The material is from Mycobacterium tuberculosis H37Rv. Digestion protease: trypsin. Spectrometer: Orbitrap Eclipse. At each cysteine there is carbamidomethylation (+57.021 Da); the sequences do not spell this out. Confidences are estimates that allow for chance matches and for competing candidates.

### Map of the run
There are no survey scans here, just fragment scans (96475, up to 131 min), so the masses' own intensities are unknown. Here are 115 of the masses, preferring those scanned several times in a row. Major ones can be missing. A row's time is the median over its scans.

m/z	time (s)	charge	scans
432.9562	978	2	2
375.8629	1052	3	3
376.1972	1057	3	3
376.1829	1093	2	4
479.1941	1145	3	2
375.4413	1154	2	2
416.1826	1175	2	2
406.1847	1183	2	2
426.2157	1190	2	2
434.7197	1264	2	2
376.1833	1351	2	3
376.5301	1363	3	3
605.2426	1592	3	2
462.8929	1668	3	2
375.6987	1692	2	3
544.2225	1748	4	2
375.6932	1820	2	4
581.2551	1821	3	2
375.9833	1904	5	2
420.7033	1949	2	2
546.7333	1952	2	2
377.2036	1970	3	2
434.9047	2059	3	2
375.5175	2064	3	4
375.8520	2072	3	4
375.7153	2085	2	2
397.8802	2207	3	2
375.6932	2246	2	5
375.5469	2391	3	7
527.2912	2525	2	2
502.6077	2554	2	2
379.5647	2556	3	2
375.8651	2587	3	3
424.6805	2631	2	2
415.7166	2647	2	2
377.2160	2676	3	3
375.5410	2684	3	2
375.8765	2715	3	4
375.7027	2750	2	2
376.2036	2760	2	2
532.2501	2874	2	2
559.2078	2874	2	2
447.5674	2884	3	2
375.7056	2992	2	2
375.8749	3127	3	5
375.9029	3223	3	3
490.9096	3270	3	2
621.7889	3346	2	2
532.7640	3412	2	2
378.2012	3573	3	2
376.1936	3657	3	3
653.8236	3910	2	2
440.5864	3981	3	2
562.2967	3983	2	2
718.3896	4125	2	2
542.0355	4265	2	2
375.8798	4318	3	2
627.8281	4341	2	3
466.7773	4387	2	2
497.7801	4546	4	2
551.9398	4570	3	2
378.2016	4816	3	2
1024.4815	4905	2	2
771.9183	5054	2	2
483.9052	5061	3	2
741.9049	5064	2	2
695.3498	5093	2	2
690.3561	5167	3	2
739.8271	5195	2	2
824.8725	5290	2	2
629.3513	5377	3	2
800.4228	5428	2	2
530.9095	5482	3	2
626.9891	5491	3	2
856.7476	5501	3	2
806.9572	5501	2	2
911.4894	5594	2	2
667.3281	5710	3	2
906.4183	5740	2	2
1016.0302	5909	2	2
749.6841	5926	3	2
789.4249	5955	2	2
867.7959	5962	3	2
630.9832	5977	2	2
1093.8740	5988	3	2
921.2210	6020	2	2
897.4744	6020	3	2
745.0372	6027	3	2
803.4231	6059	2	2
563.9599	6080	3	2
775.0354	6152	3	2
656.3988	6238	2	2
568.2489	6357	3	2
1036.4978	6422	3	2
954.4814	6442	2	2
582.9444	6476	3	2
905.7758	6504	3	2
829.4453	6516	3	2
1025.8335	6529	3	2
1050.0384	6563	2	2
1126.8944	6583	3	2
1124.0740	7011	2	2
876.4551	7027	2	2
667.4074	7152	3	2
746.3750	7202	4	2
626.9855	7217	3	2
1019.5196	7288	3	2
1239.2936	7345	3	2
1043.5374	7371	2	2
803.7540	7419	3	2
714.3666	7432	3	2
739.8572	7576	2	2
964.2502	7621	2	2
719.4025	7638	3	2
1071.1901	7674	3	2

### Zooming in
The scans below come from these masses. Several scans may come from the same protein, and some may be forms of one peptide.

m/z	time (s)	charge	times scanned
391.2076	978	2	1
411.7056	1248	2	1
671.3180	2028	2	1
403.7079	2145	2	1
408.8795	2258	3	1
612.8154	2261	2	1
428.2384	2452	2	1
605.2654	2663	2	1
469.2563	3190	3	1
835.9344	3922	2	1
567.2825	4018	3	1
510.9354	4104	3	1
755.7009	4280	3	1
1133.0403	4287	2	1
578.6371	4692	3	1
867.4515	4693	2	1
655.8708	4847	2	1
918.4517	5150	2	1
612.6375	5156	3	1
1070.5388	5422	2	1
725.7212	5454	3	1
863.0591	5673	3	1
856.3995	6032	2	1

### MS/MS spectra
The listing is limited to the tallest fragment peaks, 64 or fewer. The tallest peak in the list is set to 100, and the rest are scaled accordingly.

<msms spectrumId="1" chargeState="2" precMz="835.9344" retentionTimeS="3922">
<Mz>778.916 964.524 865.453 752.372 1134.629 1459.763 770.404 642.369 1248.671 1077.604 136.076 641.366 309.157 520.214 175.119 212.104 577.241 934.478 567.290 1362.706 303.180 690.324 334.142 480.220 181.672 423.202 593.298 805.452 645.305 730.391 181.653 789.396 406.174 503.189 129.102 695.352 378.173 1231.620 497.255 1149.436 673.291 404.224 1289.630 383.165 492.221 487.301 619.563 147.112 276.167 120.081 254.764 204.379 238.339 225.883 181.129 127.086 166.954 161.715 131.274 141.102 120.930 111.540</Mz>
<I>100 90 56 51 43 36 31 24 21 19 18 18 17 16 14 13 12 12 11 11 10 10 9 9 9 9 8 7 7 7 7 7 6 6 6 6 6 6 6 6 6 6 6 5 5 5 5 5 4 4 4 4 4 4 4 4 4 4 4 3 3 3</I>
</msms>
Fragment ions: 175.119 is y1, 276.167 is y2, 404.224 is y3, 567.290 is y4, 695.352 is y5, 752.372 is y6, 865.453 is y7, 964.524 is y8, 1077.604 is y9, 1134.629 is y10, 1248.671 is y11, 1362.706 is y12, 1459.763 is y13, 730.391 is y13++, 778.916 is y14++, 212.104 is b3, 309.157 is b4, 423.202 is b5, 770.404 is y14-NH3++, 406.174 is b5-NH3, 520.214 is b6-NH3, 577.241 is b7-NH3, 690.324 is b8-NH3, 789.396 is b9-NH3, 383.165 is internal PNNG, 480.220 is internal PPNNG, 136.076 is immonium Y
Best match: GGPPNNGIVLGQYQTR
Match probability: 99%
From: Penicillin-binding protein 1A (ponA1, P71707)

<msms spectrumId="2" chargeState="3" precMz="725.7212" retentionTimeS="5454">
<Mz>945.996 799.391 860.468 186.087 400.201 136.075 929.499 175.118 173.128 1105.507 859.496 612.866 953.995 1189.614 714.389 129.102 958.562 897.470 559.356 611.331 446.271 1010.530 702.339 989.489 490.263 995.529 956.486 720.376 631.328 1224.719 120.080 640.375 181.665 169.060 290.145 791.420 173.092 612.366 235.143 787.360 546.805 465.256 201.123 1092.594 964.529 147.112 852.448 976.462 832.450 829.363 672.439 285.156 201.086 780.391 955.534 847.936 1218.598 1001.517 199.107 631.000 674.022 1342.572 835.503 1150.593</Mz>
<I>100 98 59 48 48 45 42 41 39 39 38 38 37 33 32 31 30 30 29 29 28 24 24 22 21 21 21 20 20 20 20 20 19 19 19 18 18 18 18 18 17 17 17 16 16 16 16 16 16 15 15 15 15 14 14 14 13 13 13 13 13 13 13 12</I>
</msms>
Fragment ions: 175.118 is y1, 290.145 is y2, 702.339 is y6, 799.391 is y7, 400.201 is y7++, 897.470 is y16++, 945.996 is y17++, 631.000 is y17+++, 995.529 is y18++, 186.087 is b2, 285.156 is b3, 169.060 is b2-NH3, 631.328 is y17+++ isotope
Best match: GQVPPDDRLTAILPPVTDDR
Match probability: 90%
From: Penicillin-binding protein 1A (ponA1, P71707)

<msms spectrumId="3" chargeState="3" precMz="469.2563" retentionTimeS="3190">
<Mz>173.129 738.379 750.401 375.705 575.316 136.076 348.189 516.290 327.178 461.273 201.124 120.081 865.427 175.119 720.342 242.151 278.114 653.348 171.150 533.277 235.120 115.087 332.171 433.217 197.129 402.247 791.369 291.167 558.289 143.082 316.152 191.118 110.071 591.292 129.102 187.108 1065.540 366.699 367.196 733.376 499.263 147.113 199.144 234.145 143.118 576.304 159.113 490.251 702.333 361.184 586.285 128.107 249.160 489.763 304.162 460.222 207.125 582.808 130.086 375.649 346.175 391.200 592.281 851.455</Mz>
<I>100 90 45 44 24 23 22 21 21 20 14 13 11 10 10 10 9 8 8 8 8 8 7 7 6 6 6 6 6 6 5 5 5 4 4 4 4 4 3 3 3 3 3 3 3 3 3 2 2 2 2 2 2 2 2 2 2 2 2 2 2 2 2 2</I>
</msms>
Fragment ions: 175.119 is y1, 402.247 is y4, 516.290 is y5, 653.348 is y6, 327.178 is y6++, 750.401 is y7, 375.705 is y7++, 865.427 is y8, 433.217 is y8++, 489.763 is y9++, 1065.540 is y10, 533.277 is y10++, 582.808 is y11++, 143.082 is b2, 242.151 is b3, 499.263 is y5-NH3, 733.376 is y7-NH3, 115.087 is a2, 316.152 is internal SID, 110.071 is immonium H
Best match: AAVVSIDPHNGAVR
Match probability: 99%
From: Penicillin-binding protein 1A (ponA1, P71707)
Probably co-isolated: SLYNLGGSK [z=2] - 147.113 is y1, 201.124 is b2, 234.145 is y2, 291.167 is y3, 348.189 is y4, 461.273 is y5, 575.316 is y6, 738.379 is y7

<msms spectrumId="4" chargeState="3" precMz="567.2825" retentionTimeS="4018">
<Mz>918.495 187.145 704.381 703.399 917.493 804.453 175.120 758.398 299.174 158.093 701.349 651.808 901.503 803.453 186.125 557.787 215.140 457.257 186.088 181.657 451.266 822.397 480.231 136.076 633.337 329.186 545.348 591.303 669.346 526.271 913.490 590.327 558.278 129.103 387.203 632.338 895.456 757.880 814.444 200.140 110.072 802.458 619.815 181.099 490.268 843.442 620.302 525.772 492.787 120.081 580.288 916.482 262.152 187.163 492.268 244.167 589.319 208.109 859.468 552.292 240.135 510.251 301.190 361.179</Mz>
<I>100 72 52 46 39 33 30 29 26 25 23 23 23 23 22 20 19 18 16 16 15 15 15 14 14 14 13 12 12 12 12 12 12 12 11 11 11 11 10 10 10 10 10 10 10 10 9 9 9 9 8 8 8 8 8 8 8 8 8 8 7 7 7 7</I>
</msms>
Fragment ions: 175.120 is y1, 492.268 is y4, 822.397 is y7, 480.231 is y8++, 651.808 is y12++, 701.349 is y13++, 757.880 is y14++, 186.088 is b2, 299.174 is b3, 758.398 is y7-CH4SO, 895.456 is y8-CH4SO, 669.346 is y13-CH4SO++, 158.093 is a2, 110.072 is immonium H
Best match: NALVGSAQHGWSGLM[Oxidation]R
Match probability: 90%
From: Penicillin-binding protein 1A (ponA1, P71707)

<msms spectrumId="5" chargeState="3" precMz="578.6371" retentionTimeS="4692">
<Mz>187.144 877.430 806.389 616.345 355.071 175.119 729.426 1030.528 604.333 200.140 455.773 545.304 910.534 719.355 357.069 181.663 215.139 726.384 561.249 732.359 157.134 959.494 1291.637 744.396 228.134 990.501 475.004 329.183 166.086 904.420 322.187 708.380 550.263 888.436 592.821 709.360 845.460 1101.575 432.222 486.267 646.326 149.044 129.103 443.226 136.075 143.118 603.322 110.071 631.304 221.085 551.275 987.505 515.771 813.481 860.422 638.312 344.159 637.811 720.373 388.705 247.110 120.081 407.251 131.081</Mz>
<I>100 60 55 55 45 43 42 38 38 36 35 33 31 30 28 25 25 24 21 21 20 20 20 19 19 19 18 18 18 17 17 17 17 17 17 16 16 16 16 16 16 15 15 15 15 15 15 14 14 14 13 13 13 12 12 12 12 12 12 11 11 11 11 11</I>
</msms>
Fragment ions: 604.333 is y6, 719.355 is y7, 806.389 is y8, 877.430 is y9, 990.501 is y10, 344.159 is b3, 443.226 is b4, 631.304 is b6, 744.396 is b7, 129.103 is y1-H2O, 200.140 is y2-H2O, 726.384 is b7-H2O
Best match: TNQVSTILASDGSEIAK
Match probability: 99%
From: Penicillin-binding protein 1A (ponA1, P71707)

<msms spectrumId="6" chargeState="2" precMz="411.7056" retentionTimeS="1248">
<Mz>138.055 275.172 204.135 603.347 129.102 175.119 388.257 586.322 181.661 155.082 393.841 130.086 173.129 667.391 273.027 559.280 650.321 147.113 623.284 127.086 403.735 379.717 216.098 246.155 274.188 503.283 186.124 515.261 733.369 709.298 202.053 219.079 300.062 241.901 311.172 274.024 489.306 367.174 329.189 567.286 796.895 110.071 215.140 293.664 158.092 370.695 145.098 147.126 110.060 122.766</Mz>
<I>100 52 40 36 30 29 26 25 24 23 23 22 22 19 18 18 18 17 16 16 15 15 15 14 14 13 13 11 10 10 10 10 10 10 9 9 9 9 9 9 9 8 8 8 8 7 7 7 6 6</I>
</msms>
Fragment ions: 147.113 is y1, 388.257 is y4, 503.283 is y5, 650.321 is y6, 129.102 is y1-H2O, 130.086 is y1-NH3, 586.322 is y6-CH4SO, 733.369 is y7-H2O, 367.174 is y7-H2O++, 155.082 is b2-H2O, 145.098 is a2
Best match: ATM[Oxidation]DGALK
Match probability: 99%
From: Penicillin-binding protein 1A (ponA1, P71707)

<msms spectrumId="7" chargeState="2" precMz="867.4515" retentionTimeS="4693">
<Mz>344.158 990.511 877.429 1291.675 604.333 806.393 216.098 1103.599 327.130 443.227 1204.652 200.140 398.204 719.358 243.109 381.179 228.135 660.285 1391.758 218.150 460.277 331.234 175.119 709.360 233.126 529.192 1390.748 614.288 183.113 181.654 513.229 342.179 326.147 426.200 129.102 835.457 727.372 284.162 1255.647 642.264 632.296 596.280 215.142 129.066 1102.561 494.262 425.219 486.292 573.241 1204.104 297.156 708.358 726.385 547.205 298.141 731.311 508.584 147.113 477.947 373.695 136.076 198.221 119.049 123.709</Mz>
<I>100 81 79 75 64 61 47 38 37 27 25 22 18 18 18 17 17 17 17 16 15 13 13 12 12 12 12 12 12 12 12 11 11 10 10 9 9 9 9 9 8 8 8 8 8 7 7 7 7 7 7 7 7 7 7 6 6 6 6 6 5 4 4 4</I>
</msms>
Same neutral mass as scan 5, at another charge and at about the same time. Recurring here: scan 5's b3, b4, y6, y7, y8, y9 and y10.
Fragment ions: 147.113 is y1, 218.150 is y2, 331.234 is y3, 460.277 is y4, 604.333 is y6, 719.358 is y7, 806.393 is y8, 877.429 is y9, 990.511 is y10, 1103.599 is y11, 1204.652 is y12, 1291.675 is y13, 1390.748 is y14, 216.098 is b2, 344.158 is b3, 443.227 is b4, 129.102 is y1-H2O, 200.140 is y2-H2O, 326.147 is b3-H2O, 327.130 is b3-NH3, 425.219 is b4-H2O, 426.200 is b4-NH3, 513.229 is b5-NH3, 726.385 is b7-H2O, 727.372 is b7-NH3, 215.142 is internal TI, 228.135 is internal QV, 243.109 is internal NQ, 342.179 is internal NQV, 1391.758 is y14 isotope
Best match: TNQVSTILASDGSEIAK
Match probability: 99%
From: Penicillin-binding protein 1A (ponA1, P71707)

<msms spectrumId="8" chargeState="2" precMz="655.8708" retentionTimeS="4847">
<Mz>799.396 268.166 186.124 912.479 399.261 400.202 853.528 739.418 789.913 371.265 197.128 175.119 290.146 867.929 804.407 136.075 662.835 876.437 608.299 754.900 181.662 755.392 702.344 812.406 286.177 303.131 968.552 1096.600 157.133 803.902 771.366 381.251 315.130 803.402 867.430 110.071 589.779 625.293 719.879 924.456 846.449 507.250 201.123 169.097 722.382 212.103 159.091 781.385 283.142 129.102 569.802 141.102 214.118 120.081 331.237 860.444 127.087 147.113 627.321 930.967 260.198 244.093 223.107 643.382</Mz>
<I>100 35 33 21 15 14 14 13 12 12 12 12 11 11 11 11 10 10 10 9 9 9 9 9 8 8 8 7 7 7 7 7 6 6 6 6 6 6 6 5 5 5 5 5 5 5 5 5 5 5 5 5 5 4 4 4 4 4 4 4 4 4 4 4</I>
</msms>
Against scan 2, this peptide measures about 864.41 Da lighter. The peaks in common include scan 2's y1, y2, y6, y7 and y7++.
Fragment ions: 175.119 is y1, 290.146 is y2, 702.344 is y6, 799.396 is y7, 400.202 is y7++, 912.479 is y8, 1096.600 is y10, 286.177 is b3, 399.261 is b4, 781.385 is y7-H2O, 197.128 is b2-H2O, 268.166 is b3-H2O, 381.251 is b4-H2O, 371.265 is a4, 201.123 is internal VT
Best match: LTAILPPVTDDR
Match probability: 99%
From: Penicillin-binding protein 1A (ponA1, P71707)

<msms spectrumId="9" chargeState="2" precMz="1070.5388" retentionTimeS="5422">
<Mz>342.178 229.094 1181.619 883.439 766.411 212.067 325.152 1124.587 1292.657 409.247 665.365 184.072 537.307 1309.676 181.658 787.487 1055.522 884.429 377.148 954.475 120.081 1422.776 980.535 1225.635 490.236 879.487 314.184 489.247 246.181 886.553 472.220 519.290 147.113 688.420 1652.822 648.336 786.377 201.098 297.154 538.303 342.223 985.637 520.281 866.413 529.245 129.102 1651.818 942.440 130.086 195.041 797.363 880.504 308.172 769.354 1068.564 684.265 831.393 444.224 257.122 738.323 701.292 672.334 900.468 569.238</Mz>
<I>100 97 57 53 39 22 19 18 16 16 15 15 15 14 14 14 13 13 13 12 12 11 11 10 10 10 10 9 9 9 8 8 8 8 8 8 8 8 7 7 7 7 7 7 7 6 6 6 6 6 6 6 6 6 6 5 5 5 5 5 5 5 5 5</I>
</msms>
Fragment ions: 147.113 is y1, 246.181 is y2, 409.247 is y3, 537.307 is y4, 665.365 is y5, 766.411 is y6, 879.487 is y7, 980.535 is y8, 1124.587 is y10, 1181.619 is y11, 1309.676 is y12, 1422.776 is y13, 1651.818 is y16, 229.094 is b2, 342.178 is b3, 489.247 is b4, 831.393 is b8, 129.102 is y1-H2O, 130.086 is y1-NH3, 519.290 is y4-H2O, 520.281 is y4-NH3, 648.336 is y5-NH3, 1292.657 is y12-NH3, 212.067 is b2-NH3, 325.152 is b3-NH3, 472.220 is b4-NH3, 529.245 is b5-NH3, 701.292 is b7-NH3, 942.440 is b9-NH3, 201.098 is a2, 314.184 is a3, 377.148 is internal FGGD, 120.081 is immonium F, 1652.822 is y16 isotope
Best match: NNLFGGDLQGGSTITQQYVK
Match probability: 99%
From: Penicillin-binding protein 1A (ponA1, P71707)

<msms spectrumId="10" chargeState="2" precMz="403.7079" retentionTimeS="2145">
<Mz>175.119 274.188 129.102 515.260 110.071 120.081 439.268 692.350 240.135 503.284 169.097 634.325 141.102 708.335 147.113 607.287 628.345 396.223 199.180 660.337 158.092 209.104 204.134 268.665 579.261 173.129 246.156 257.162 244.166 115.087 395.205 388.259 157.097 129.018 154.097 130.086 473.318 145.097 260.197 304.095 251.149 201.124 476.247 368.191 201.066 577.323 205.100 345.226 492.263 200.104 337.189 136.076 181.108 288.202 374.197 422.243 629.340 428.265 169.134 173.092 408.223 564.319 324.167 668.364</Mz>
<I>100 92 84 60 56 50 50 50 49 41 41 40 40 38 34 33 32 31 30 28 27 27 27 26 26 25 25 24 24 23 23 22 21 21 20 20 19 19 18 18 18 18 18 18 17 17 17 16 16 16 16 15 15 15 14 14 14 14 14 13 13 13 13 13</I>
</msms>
Relative to scan 6, this peptide measures about 16.00 Da lighter. Recurring here: scan 6's y1, y4 and y5. Moved by the same mass: that scan's y6 to 634.325.
Fragment ions: 147.113 is y1, 260.197 is y2, 388.259 is y4, 503.284 is y5, 634.325 is y6, 368.191 is y7++, 173.092 is b2, 129.102 is y1-H2O, 130.086 is y1-NH3, 145.097 is a2
Best match: ATMDGALK
Match probability: 90%
From: Penicillin-binding protein 1A (ponA1, P71707)

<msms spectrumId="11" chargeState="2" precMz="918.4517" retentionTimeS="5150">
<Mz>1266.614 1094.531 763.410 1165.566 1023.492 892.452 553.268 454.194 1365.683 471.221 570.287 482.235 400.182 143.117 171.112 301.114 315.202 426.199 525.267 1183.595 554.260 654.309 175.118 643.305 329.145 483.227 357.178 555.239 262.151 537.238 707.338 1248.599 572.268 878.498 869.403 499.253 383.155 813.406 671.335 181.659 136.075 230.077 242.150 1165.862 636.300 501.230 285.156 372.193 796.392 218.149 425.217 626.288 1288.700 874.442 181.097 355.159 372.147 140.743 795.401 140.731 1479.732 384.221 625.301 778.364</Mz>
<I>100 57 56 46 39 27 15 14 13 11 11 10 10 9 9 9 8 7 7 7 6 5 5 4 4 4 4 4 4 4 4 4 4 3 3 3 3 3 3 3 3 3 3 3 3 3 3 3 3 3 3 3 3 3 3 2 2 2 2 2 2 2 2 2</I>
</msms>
Fragment ions: 175.118 is y1, 262.151 is y2, 425.217 is y3, 482.235 is y4, 553.268 is y5, 763.410 is y7, 892.452 is y8, 1023.492 is y9, 1094.531 is y10, 1165.566 is y11, 1266.614 is y12, 1365.683 is y13, 1479.732 is y14, 171.112 is b2, 242.150 is b3, 357.178 is b4, 471.221 is b5, 570.287 is b6, 671.335 is b7, 813.406 is b9, 874.442 is y8-H2O, 1248.599 is y12-H2O, 625.301 is y12-NH3++, 454.194 is b5-NH3, 654.309 is b7-NH3, 795.401 is b9-H2O, 143.117 is a2, 230.077 is internal DN, 301.114 is internal ADN, 329.145 is internal DNV, 400.182 is internal VADN, 136.075 is immonium Y
Best match: AVADNVTAAMEPIAGYSR
Match probability: 99%
From: Penicillin-binding protein 1A (ponA1, P71707)

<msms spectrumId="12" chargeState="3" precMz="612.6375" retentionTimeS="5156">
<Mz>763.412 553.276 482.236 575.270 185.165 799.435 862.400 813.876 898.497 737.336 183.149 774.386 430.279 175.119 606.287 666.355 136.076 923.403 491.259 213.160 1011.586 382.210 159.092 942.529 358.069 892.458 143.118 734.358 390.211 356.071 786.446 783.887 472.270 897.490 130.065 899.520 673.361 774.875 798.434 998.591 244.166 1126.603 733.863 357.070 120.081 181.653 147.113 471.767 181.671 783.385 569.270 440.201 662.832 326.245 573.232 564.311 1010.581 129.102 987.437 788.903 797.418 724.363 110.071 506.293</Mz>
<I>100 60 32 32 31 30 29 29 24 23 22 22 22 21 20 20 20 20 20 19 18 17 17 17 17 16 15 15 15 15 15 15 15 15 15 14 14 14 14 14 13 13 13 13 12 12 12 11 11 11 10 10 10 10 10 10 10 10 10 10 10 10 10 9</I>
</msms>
The same neutral mass as scan 11, at another charge and at about the same time. Shared peaks include that scan's y1, y4, y5, y7 and y8.
Fragment ions: 175.119 is y1, 482.236 is y4, 553.276 is y5, 666.355 is y6, 763.412 is y7, 382.210 is y7++, 892.458 is y8, 724.363 is b8-H2O, 143.118 is a2, 136.076 is immonium Y
Best match: AVADNVTAAMEPIAGYSR
Match probability: 90%
From: Penicillin-binding protein 1A (ponA1, P71707)

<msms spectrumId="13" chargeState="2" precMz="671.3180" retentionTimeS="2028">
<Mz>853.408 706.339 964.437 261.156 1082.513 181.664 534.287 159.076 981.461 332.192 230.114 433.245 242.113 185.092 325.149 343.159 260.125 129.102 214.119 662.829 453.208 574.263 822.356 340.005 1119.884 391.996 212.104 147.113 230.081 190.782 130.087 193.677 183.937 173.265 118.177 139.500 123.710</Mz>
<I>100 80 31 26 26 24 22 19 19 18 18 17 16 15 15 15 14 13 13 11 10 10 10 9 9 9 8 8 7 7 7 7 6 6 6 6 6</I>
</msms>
Fragment ions: 147.113 is y1, 261.156 is y2, 332.192 is y3, 433.245 is y4, 534.287 is y5, 706.339 is y7, 853.408 is y8, 981.461 is y9, 1082.513 is y10, 159.076 is b2, 260.125 is b3, 129.102 is y1-H2O, 130.087 is y1-NH3, 964.437 is y9-NH3, 242.113 is b3-H2O, 343.159 is b4-H2O, 212.104 is internal TQ-H2O, 230.114 is internal TQ
Best match: TGTTQFGDTTANK
Match probability: 99%
From: Penicillin-binding protein 1A (ponA1, P71707)

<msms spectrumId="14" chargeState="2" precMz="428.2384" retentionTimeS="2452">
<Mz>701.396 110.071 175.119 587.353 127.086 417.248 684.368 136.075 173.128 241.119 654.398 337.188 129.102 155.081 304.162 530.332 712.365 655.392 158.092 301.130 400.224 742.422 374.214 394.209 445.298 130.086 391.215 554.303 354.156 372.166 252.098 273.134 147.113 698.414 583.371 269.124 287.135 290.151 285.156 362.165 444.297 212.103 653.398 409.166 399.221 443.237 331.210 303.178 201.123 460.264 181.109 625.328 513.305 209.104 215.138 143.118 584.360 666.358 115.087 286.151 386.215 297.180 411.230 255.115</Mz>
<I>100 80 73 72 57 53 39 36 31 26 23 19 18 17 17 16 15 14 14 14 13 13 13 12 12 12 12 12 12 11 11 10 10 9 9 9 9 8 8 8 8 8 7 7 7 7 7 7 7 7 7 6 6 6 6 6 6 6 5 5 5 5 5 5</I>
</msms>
Fragment ions: 175.119 is y1, 304.162 is y2, 417.248 is y3, 530.332 is y4, 587.353 is y5, 701.396 is y6, 155.081 is b2, 269.124 is b3, 158.092 is y1-NH3, 286.151 is y2-H2O, 287.135 is y2-NH3, 400.224 is y3-NH3, 513.305 is y4-NH3, 684.368 is y6-NH3, 391.215 is y7-NH3++, 252.098 is b3-NH3, 127.086 is a2, 212.103 is internal PN, 285.156 is internal NGL
Best match: GPNGLIER
Match probability: 99%
From: Penicillin-binding protein 1A (ponA1, P71707)

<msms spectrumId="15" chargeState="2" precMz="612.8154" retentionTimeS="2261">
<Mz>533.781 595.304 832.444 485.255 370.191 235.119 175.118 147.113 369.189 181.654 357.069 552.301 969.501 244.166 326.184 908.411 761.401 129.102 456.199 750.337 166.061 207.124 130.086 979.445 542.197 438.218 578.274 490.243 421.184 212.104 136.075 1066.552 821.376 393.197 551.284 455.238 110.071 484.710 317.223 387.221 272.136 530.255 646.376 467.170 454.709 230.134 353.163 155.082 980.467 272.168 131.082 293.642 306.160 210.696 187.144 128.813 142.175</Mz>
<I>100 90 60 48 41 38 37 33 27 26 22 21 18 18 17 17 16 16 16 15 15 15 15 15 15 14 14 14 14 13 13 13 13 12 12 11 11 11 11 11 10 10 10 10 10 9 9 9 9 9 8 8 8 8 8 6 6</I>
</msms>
Fragment ions: 147.113 is y1, 317.223 is y3, 646.376 is y6, 761.401 is y7, 832.444 is y8, 969.501 is y9, 485.255 is y9++, 1066.552 is y10, 533.781 is y10++, 908.411 is b9, 454.709 is b9++, 979.445 is b10, 129.102 is y1-H2O, 130.086 is y1-NH3, 131.082 is a2, 421.184 is internal PHAD, 110.071 is immonium H
Best match: SAPHADSIEAVK
Match probability: 99%
From: Penicillin-binding protein 1A (ponA1, P71707)

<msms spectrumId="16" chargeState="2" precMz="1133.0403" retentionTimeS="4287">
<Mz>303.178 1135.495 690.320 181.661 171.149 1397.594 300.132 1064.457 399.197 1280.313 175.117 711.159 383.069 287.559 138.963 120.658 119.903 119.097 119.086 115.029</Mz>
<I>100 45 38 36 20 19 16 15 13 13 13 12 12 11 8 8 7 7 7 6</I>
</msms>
Fragment ions: 175.117 is y1, 303.178 is y2, 690.320 is y6, 1064.457 is y10, 1135.495 is y11, 1397.594 is y13, 171.149 is a2, 300.132 is internal NGQ, 399.197 is internal NGQV
Best match: VVSANGQVLFDASTADNTGDQR
Match probability: 90%
From: Penicillin-binding protein 1A (ponA1, P71707)

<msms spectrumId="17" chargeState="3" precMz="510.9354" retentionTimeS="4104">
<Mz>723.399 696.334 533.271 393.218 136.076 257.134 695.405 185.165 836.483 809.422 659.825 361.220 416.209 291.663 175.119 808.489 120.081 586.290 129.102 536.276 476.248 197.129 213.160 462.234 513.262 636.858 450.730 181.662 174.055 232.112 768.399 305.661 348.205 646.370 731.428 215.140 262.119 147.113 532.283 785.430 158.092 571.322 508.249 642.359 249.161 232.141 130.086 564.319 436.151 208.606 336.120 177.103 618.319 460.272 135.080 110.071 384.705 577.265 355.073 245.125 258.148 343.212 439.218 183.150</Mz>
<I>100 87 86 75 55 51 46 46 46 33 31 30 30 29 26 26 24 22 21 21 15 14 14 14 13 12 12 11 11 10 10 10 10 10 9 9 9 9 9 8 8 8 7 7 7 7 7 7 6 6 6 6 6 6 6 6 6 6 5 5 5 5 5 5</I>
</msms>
Fragment ions: 175.119 is y1, 785.430 is y6, 393.218 is y6++, 450.730 is y7++, 508.249 is y8++, 586.290 is y10++, 659.825 is y11++, 213.160 is b2, 158.092 is y1-NH3, 768.399 is y6-NH3, 384.705 is y6-NH3++, 185.165 is a2, 120.081 is immonium F
Best match: VIFGVDDPEEVRR
Match probability: 99%
From: Putative cytochrome P450 137 (cyp137, P9WPM5)

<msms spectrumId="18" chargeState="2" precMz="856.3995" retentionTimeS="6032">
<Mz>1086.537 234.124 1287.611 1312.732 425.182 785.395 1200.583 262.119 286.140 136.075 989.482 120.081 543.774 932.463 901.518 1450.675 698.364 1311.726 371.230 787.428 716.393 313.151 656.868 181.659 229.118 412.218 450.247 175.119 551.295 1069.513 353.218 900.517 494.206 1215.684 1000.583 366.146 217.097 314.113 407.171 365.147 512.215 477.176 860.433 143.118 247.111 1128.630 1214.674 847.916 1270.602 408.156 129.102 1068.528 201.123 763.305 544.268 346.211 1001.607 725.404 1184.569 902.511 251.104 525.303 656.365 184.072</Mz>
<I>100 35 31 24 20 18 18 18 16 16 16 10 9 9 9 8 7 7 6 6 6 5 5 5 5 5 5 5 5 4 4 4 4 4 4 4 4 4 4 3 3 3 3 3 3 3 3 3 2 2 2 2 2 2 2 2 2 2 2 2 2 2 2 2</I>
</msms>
Fragment ions: 175.119 is y1, 450.247 is y4, 551.295 is y5, 698.364 is y6, 785.395 is y7, 932.463 is y8, 989.482 is y9, 1086.537 is y10, 543.774 is y10++, 1200.583 is y11, 1287.611 is y12, 1450.675 is y13, 262.119 is b2, 425.182 is b3, 512.215 is b4, 1068.528 is y10-H2O, 1069.513 is y10-NH3, 407.171 is b3-H2O, 408.156 is b3-NH3, 494.206 is b4-H2O, 763.305 is b7-NH3, 234.124 is a2, 251.104 is internal YS, 365.147 is internal YSN, 120.081 is immonium F, 136.075 is immonium Y
Best match: NFYSNPGFSFTGFAR
Match probability: 99%
From: Penicillin-binding protein 1A (ponA1, P71707)

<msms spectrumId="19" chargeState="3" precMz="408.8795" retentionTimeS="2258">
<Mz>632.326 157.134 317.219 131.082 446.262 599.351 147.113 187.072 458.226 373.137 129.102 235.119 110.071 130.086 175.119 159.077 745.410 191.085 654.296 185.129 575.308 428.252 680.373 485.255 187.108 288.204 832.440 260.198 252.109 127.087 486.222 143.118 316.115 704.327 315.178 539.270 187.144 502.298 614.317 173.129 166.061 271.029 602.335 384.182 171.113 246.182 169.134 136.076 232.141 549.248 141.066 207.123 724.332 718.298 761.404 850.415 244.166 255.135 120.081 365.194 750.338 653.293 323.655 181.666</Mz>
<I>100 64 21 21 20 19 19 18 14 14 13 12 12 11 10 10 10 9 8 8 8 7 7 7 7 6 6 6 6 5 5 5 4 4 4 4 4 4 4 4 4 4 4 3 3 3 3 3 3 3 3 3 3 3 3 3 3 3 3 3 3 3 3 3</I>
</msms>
The same neutral mass as scan 15, in a different charge state and at about the same time. The peaks in common include that scan's y1, y3, y7, y8 and y9++.
Fragment ions: 147.113 is y1, 246.182 is y2, 317.219 is y3, 446.262 is y4, 761.404 is y7, 832.440 is y8, 485.255 is y9++, 159.077 is b2, 129.102 is y1-H2O, 130.086 is y1-NH3, 428.252 is y4-H2O, 315.178 is y6-NH3++, 141.066 is b2-H2O, 131.082 is a2, 110.071 is immonium H
Best match: SAPHADSIEAVK
Match probability: 99%
From: Penicillin-binding protein 1A (ponA1, P71707)

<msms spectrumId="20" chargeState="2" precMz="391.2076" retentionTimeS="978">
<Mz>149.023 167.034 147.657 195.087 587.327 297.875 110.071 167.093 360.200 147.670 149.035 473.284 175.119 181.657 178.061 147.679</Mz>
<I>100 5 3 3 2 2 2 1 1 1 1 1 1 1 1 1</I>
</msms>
Fragment ions: 175.119 is y1, 360.200 is y4, 473.284 is y5, 587.327 is y6, 195.087 is b2, 167.093 is a2, 110.071 is immonium H
Best match: GHNLAGGR
Match probability: 90%
From: Penicillin-binding protein 1A (ponA1, P71707)

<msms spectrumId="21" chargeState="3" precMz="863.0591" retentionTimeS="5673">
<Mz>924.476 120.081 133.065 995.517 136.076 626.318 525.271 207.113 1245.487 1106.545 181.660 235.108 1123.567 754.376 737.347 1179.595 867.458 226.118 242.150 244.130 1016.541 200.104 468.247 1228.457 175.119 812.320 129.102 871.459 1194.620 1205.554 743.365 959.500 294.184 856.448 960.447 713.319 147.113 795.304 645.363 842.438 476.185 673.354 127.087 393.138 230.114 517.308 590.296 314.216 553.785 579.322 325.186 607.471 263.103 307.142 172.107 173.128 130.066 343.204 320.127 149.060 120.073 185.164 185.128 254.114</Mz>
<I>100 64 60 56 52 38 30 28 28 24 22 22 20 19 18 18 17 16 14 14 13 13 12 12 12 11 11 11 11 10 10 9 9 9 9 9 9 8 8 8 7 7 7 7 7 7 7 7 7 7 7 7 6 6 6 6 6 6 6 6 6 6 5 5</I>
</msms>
Fragment ions: 147.113 is y1, 294.184 is y2, 468.247 is y4, 525.271 is y5, 626.318 is y6, 754.376 is y7, 867.458 is y8, 924.476 is y9, 995.517 is y10, 1123.567 is y11, 1194.620 is y12, 235.108 is b2, 812.320 is b8, 1245.487 is b12, 129.102 is y1-H2O, 737.347 is y7-NH3, 1106.545 is y11-NH3, 553.785 is y11-NH3++, 795.304 is b8-NH3, 1228.457 is b12-NH3, 207.113 is a2, 172.107 is internal AQ-CO, 200.104 is internal AQ, 230.114 is internal QT, 242.150 is internal LQ, 263.103 is internal FD, 320.127 is internal GFD, 393.138 is internal YGGD, 120.081 is immonium F, 136.076 is immonium Y
Best match: AYYGGDNANGFDFAQAGLQTGSSFK via the M+1 peak
Match probability: 99%
From: Penicillin-binding protein 1A (ponA1, P71707)

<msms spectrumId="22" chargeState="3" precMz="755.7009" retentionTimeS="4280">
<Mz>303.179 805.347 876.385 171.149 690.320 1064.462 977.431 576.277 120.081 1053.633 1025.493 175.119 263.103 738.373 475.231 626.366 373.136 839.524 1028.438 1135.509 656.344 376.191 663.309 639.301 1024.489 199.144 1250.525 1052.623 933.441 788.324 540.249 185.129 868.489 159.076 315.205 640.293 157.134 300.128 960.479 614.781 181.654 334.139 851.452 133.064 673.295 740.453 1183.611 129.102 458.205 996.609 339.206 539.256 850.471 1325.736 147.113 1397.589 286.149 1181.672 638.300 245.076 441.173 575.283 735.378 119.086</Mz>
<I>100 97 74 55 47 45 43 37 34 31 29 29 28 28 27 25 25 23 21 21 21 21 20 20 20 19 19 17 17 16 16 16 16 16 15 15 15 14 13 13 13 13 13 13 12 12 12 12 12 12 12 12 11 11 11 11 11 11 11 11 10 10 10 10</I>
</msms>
Same neutral mass as scan 16, in a different charge state and at about the same time. The peaks in common include scan 16's y1, y2, y6, y10, y11 and y13.
Fragment ions: 175.119 is y1, 303.179 is y2, 475.231 is y4, 576.277 is y5, 690.320 is y6, 805.347 is y7, 876.385 is y8, 977.431 is y9, 1064.462 is y10, 1135.509 is y11, 1250.525 is y12, 1397.589 is y13, 199.144 is b2, 656.344 is b7, 868.489 is b9, 286.149 is y2-NH3, 458.205 is y4-NH3, 673.295 is y6-NH3, 788.324 is y7-NH3, 339.206 is b4-H2O, 639.301 is b7-NH3, 738.373 is b8-NH3, 850.471 is b9-H2O, 851.452 is b9-NH3, 1183.611 is b12-H2O, 171.149 is a2, 159.076 is internal SA, 263.103 is internal FD, 300.128 is internal NGQ, 334.139 is internal FDA, 376.191 is internal LFD, 120.081 is immonium F
Best match: VVSANGQVLFDASTADNTGDQR
Match probability: 99%
From: Penicillin-binding protein 1A (ponA1, P71707)

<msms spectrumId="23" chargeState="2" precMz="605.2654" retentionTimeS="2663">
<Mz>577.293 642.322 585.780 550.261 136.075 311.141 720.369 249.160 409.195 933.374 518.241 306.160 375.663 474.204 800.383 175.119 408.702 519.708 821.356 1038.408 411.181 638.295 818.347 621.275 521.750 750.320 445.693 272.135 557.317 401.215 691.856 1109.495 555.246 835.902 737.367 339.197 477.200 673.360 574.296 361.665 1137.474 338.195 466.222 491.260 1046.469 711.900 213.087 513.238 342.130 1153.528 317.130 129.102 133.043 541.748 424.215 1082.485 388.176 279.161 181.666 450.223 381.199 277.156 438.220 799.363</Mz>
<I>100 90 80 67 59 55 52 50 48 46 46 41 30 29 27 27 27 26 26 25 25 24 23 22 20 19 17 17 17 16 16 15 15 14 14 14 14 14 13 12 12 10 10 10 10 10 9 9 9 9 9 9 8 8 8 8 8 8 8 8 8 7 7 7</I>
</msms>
Fragment ions: 175.119 is y1, 306.160 is y2, 518.241 is y4, 818.347 is y7, 933.374 is y8, 1046.469 is y9, 277.156 is b2, 249.160 is a2, 136.075 is immonium Y
Best match: YLDGQDPDMR
Match probability: 99%
From: Penicillin-binding protein 1A (ponA1, P71707)
Probably co-isolated: RDHPDEACGVLAGPEGSDRPER [z=4] - 272.135 is b2, 401.215 is y3, 409.195 is b3, 557.317 is y4, 621.275 is b5, 750.320 is b6, 821.356 is b7, 1038.408 is b9, 1137.474 is b10

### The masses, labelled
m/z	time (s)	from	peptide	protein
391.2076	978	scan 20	GHNLAGGR	ponA1
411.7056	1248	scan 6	ATM[Oxidation]DGALK	ponA1
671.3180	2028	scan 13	TGTTQFGDTTANK	ponA1
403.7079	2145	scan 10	ATMDGALK	ponA1
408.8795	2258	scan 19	SAPHADSIEAVK	ponA1
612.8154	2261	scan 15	SAPHADSIEAVK	ponA1
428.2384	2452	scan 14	GPNGLIER	ponA1
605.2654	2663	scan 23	YLDGQDPDMR	ponA1
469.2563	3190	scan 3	AAVVSIDPHNGAVR	ponA1
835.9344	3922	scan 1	GGPPNNGIVLGQYQTR	ponA1
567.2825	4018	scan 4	NALVGSAQHGWSGLM[Oxidation]R	ponA1
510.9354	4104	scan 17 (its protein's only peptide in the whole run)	VIFGVDDPEEVRR	cyp137 (rests on one peptide)
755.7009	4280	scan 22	VVSANGQVLFDASTADNTGDQR	ponA1
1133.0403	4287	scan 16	VVSANGQVLFDASTADNTGDQR	ponA1
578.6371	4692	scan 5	TNQVSTILASDGSEIAK	ponA1
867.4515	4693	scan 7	TNQVSTILASDGSEIAK	ponA1
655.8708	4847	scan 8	LTAILPPVTDDR	ponA1
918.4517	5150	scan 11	AVADNVTAAMEPIAGYSR	ponA1
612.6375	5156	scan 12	AVADNVTAAMEPIAGYSR	ponA1
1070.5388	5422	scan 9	NNLFGGDLQGGSTITQQYVK	ponA1
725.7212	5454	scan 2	GQVPPDDRLTAILPPVTDDR	ponA1
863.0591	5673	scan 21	AYYGGDNANGFDFAQAGLQTGSSFK via the M+1 peak	ponA1
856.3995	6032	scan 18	NFYSNPGFSFTGFAR	ponA1

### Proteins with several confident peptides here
- Scans 1, 2, 3, 4, 5, 6, 7, 8, 9, 10, 11, 12, 13, 14, 15, 16, 18, 19, 20, 21, 22 and 23: 17 peptides of Penicillin-binding protein 1A (ponA1, P71707). These scans cover residues 25-56, 169-185, 216-230, 234-269, 392-399, 442-490, 585-600, 626-647, 651-676, 682-694 and 740-747 of its 820 residues.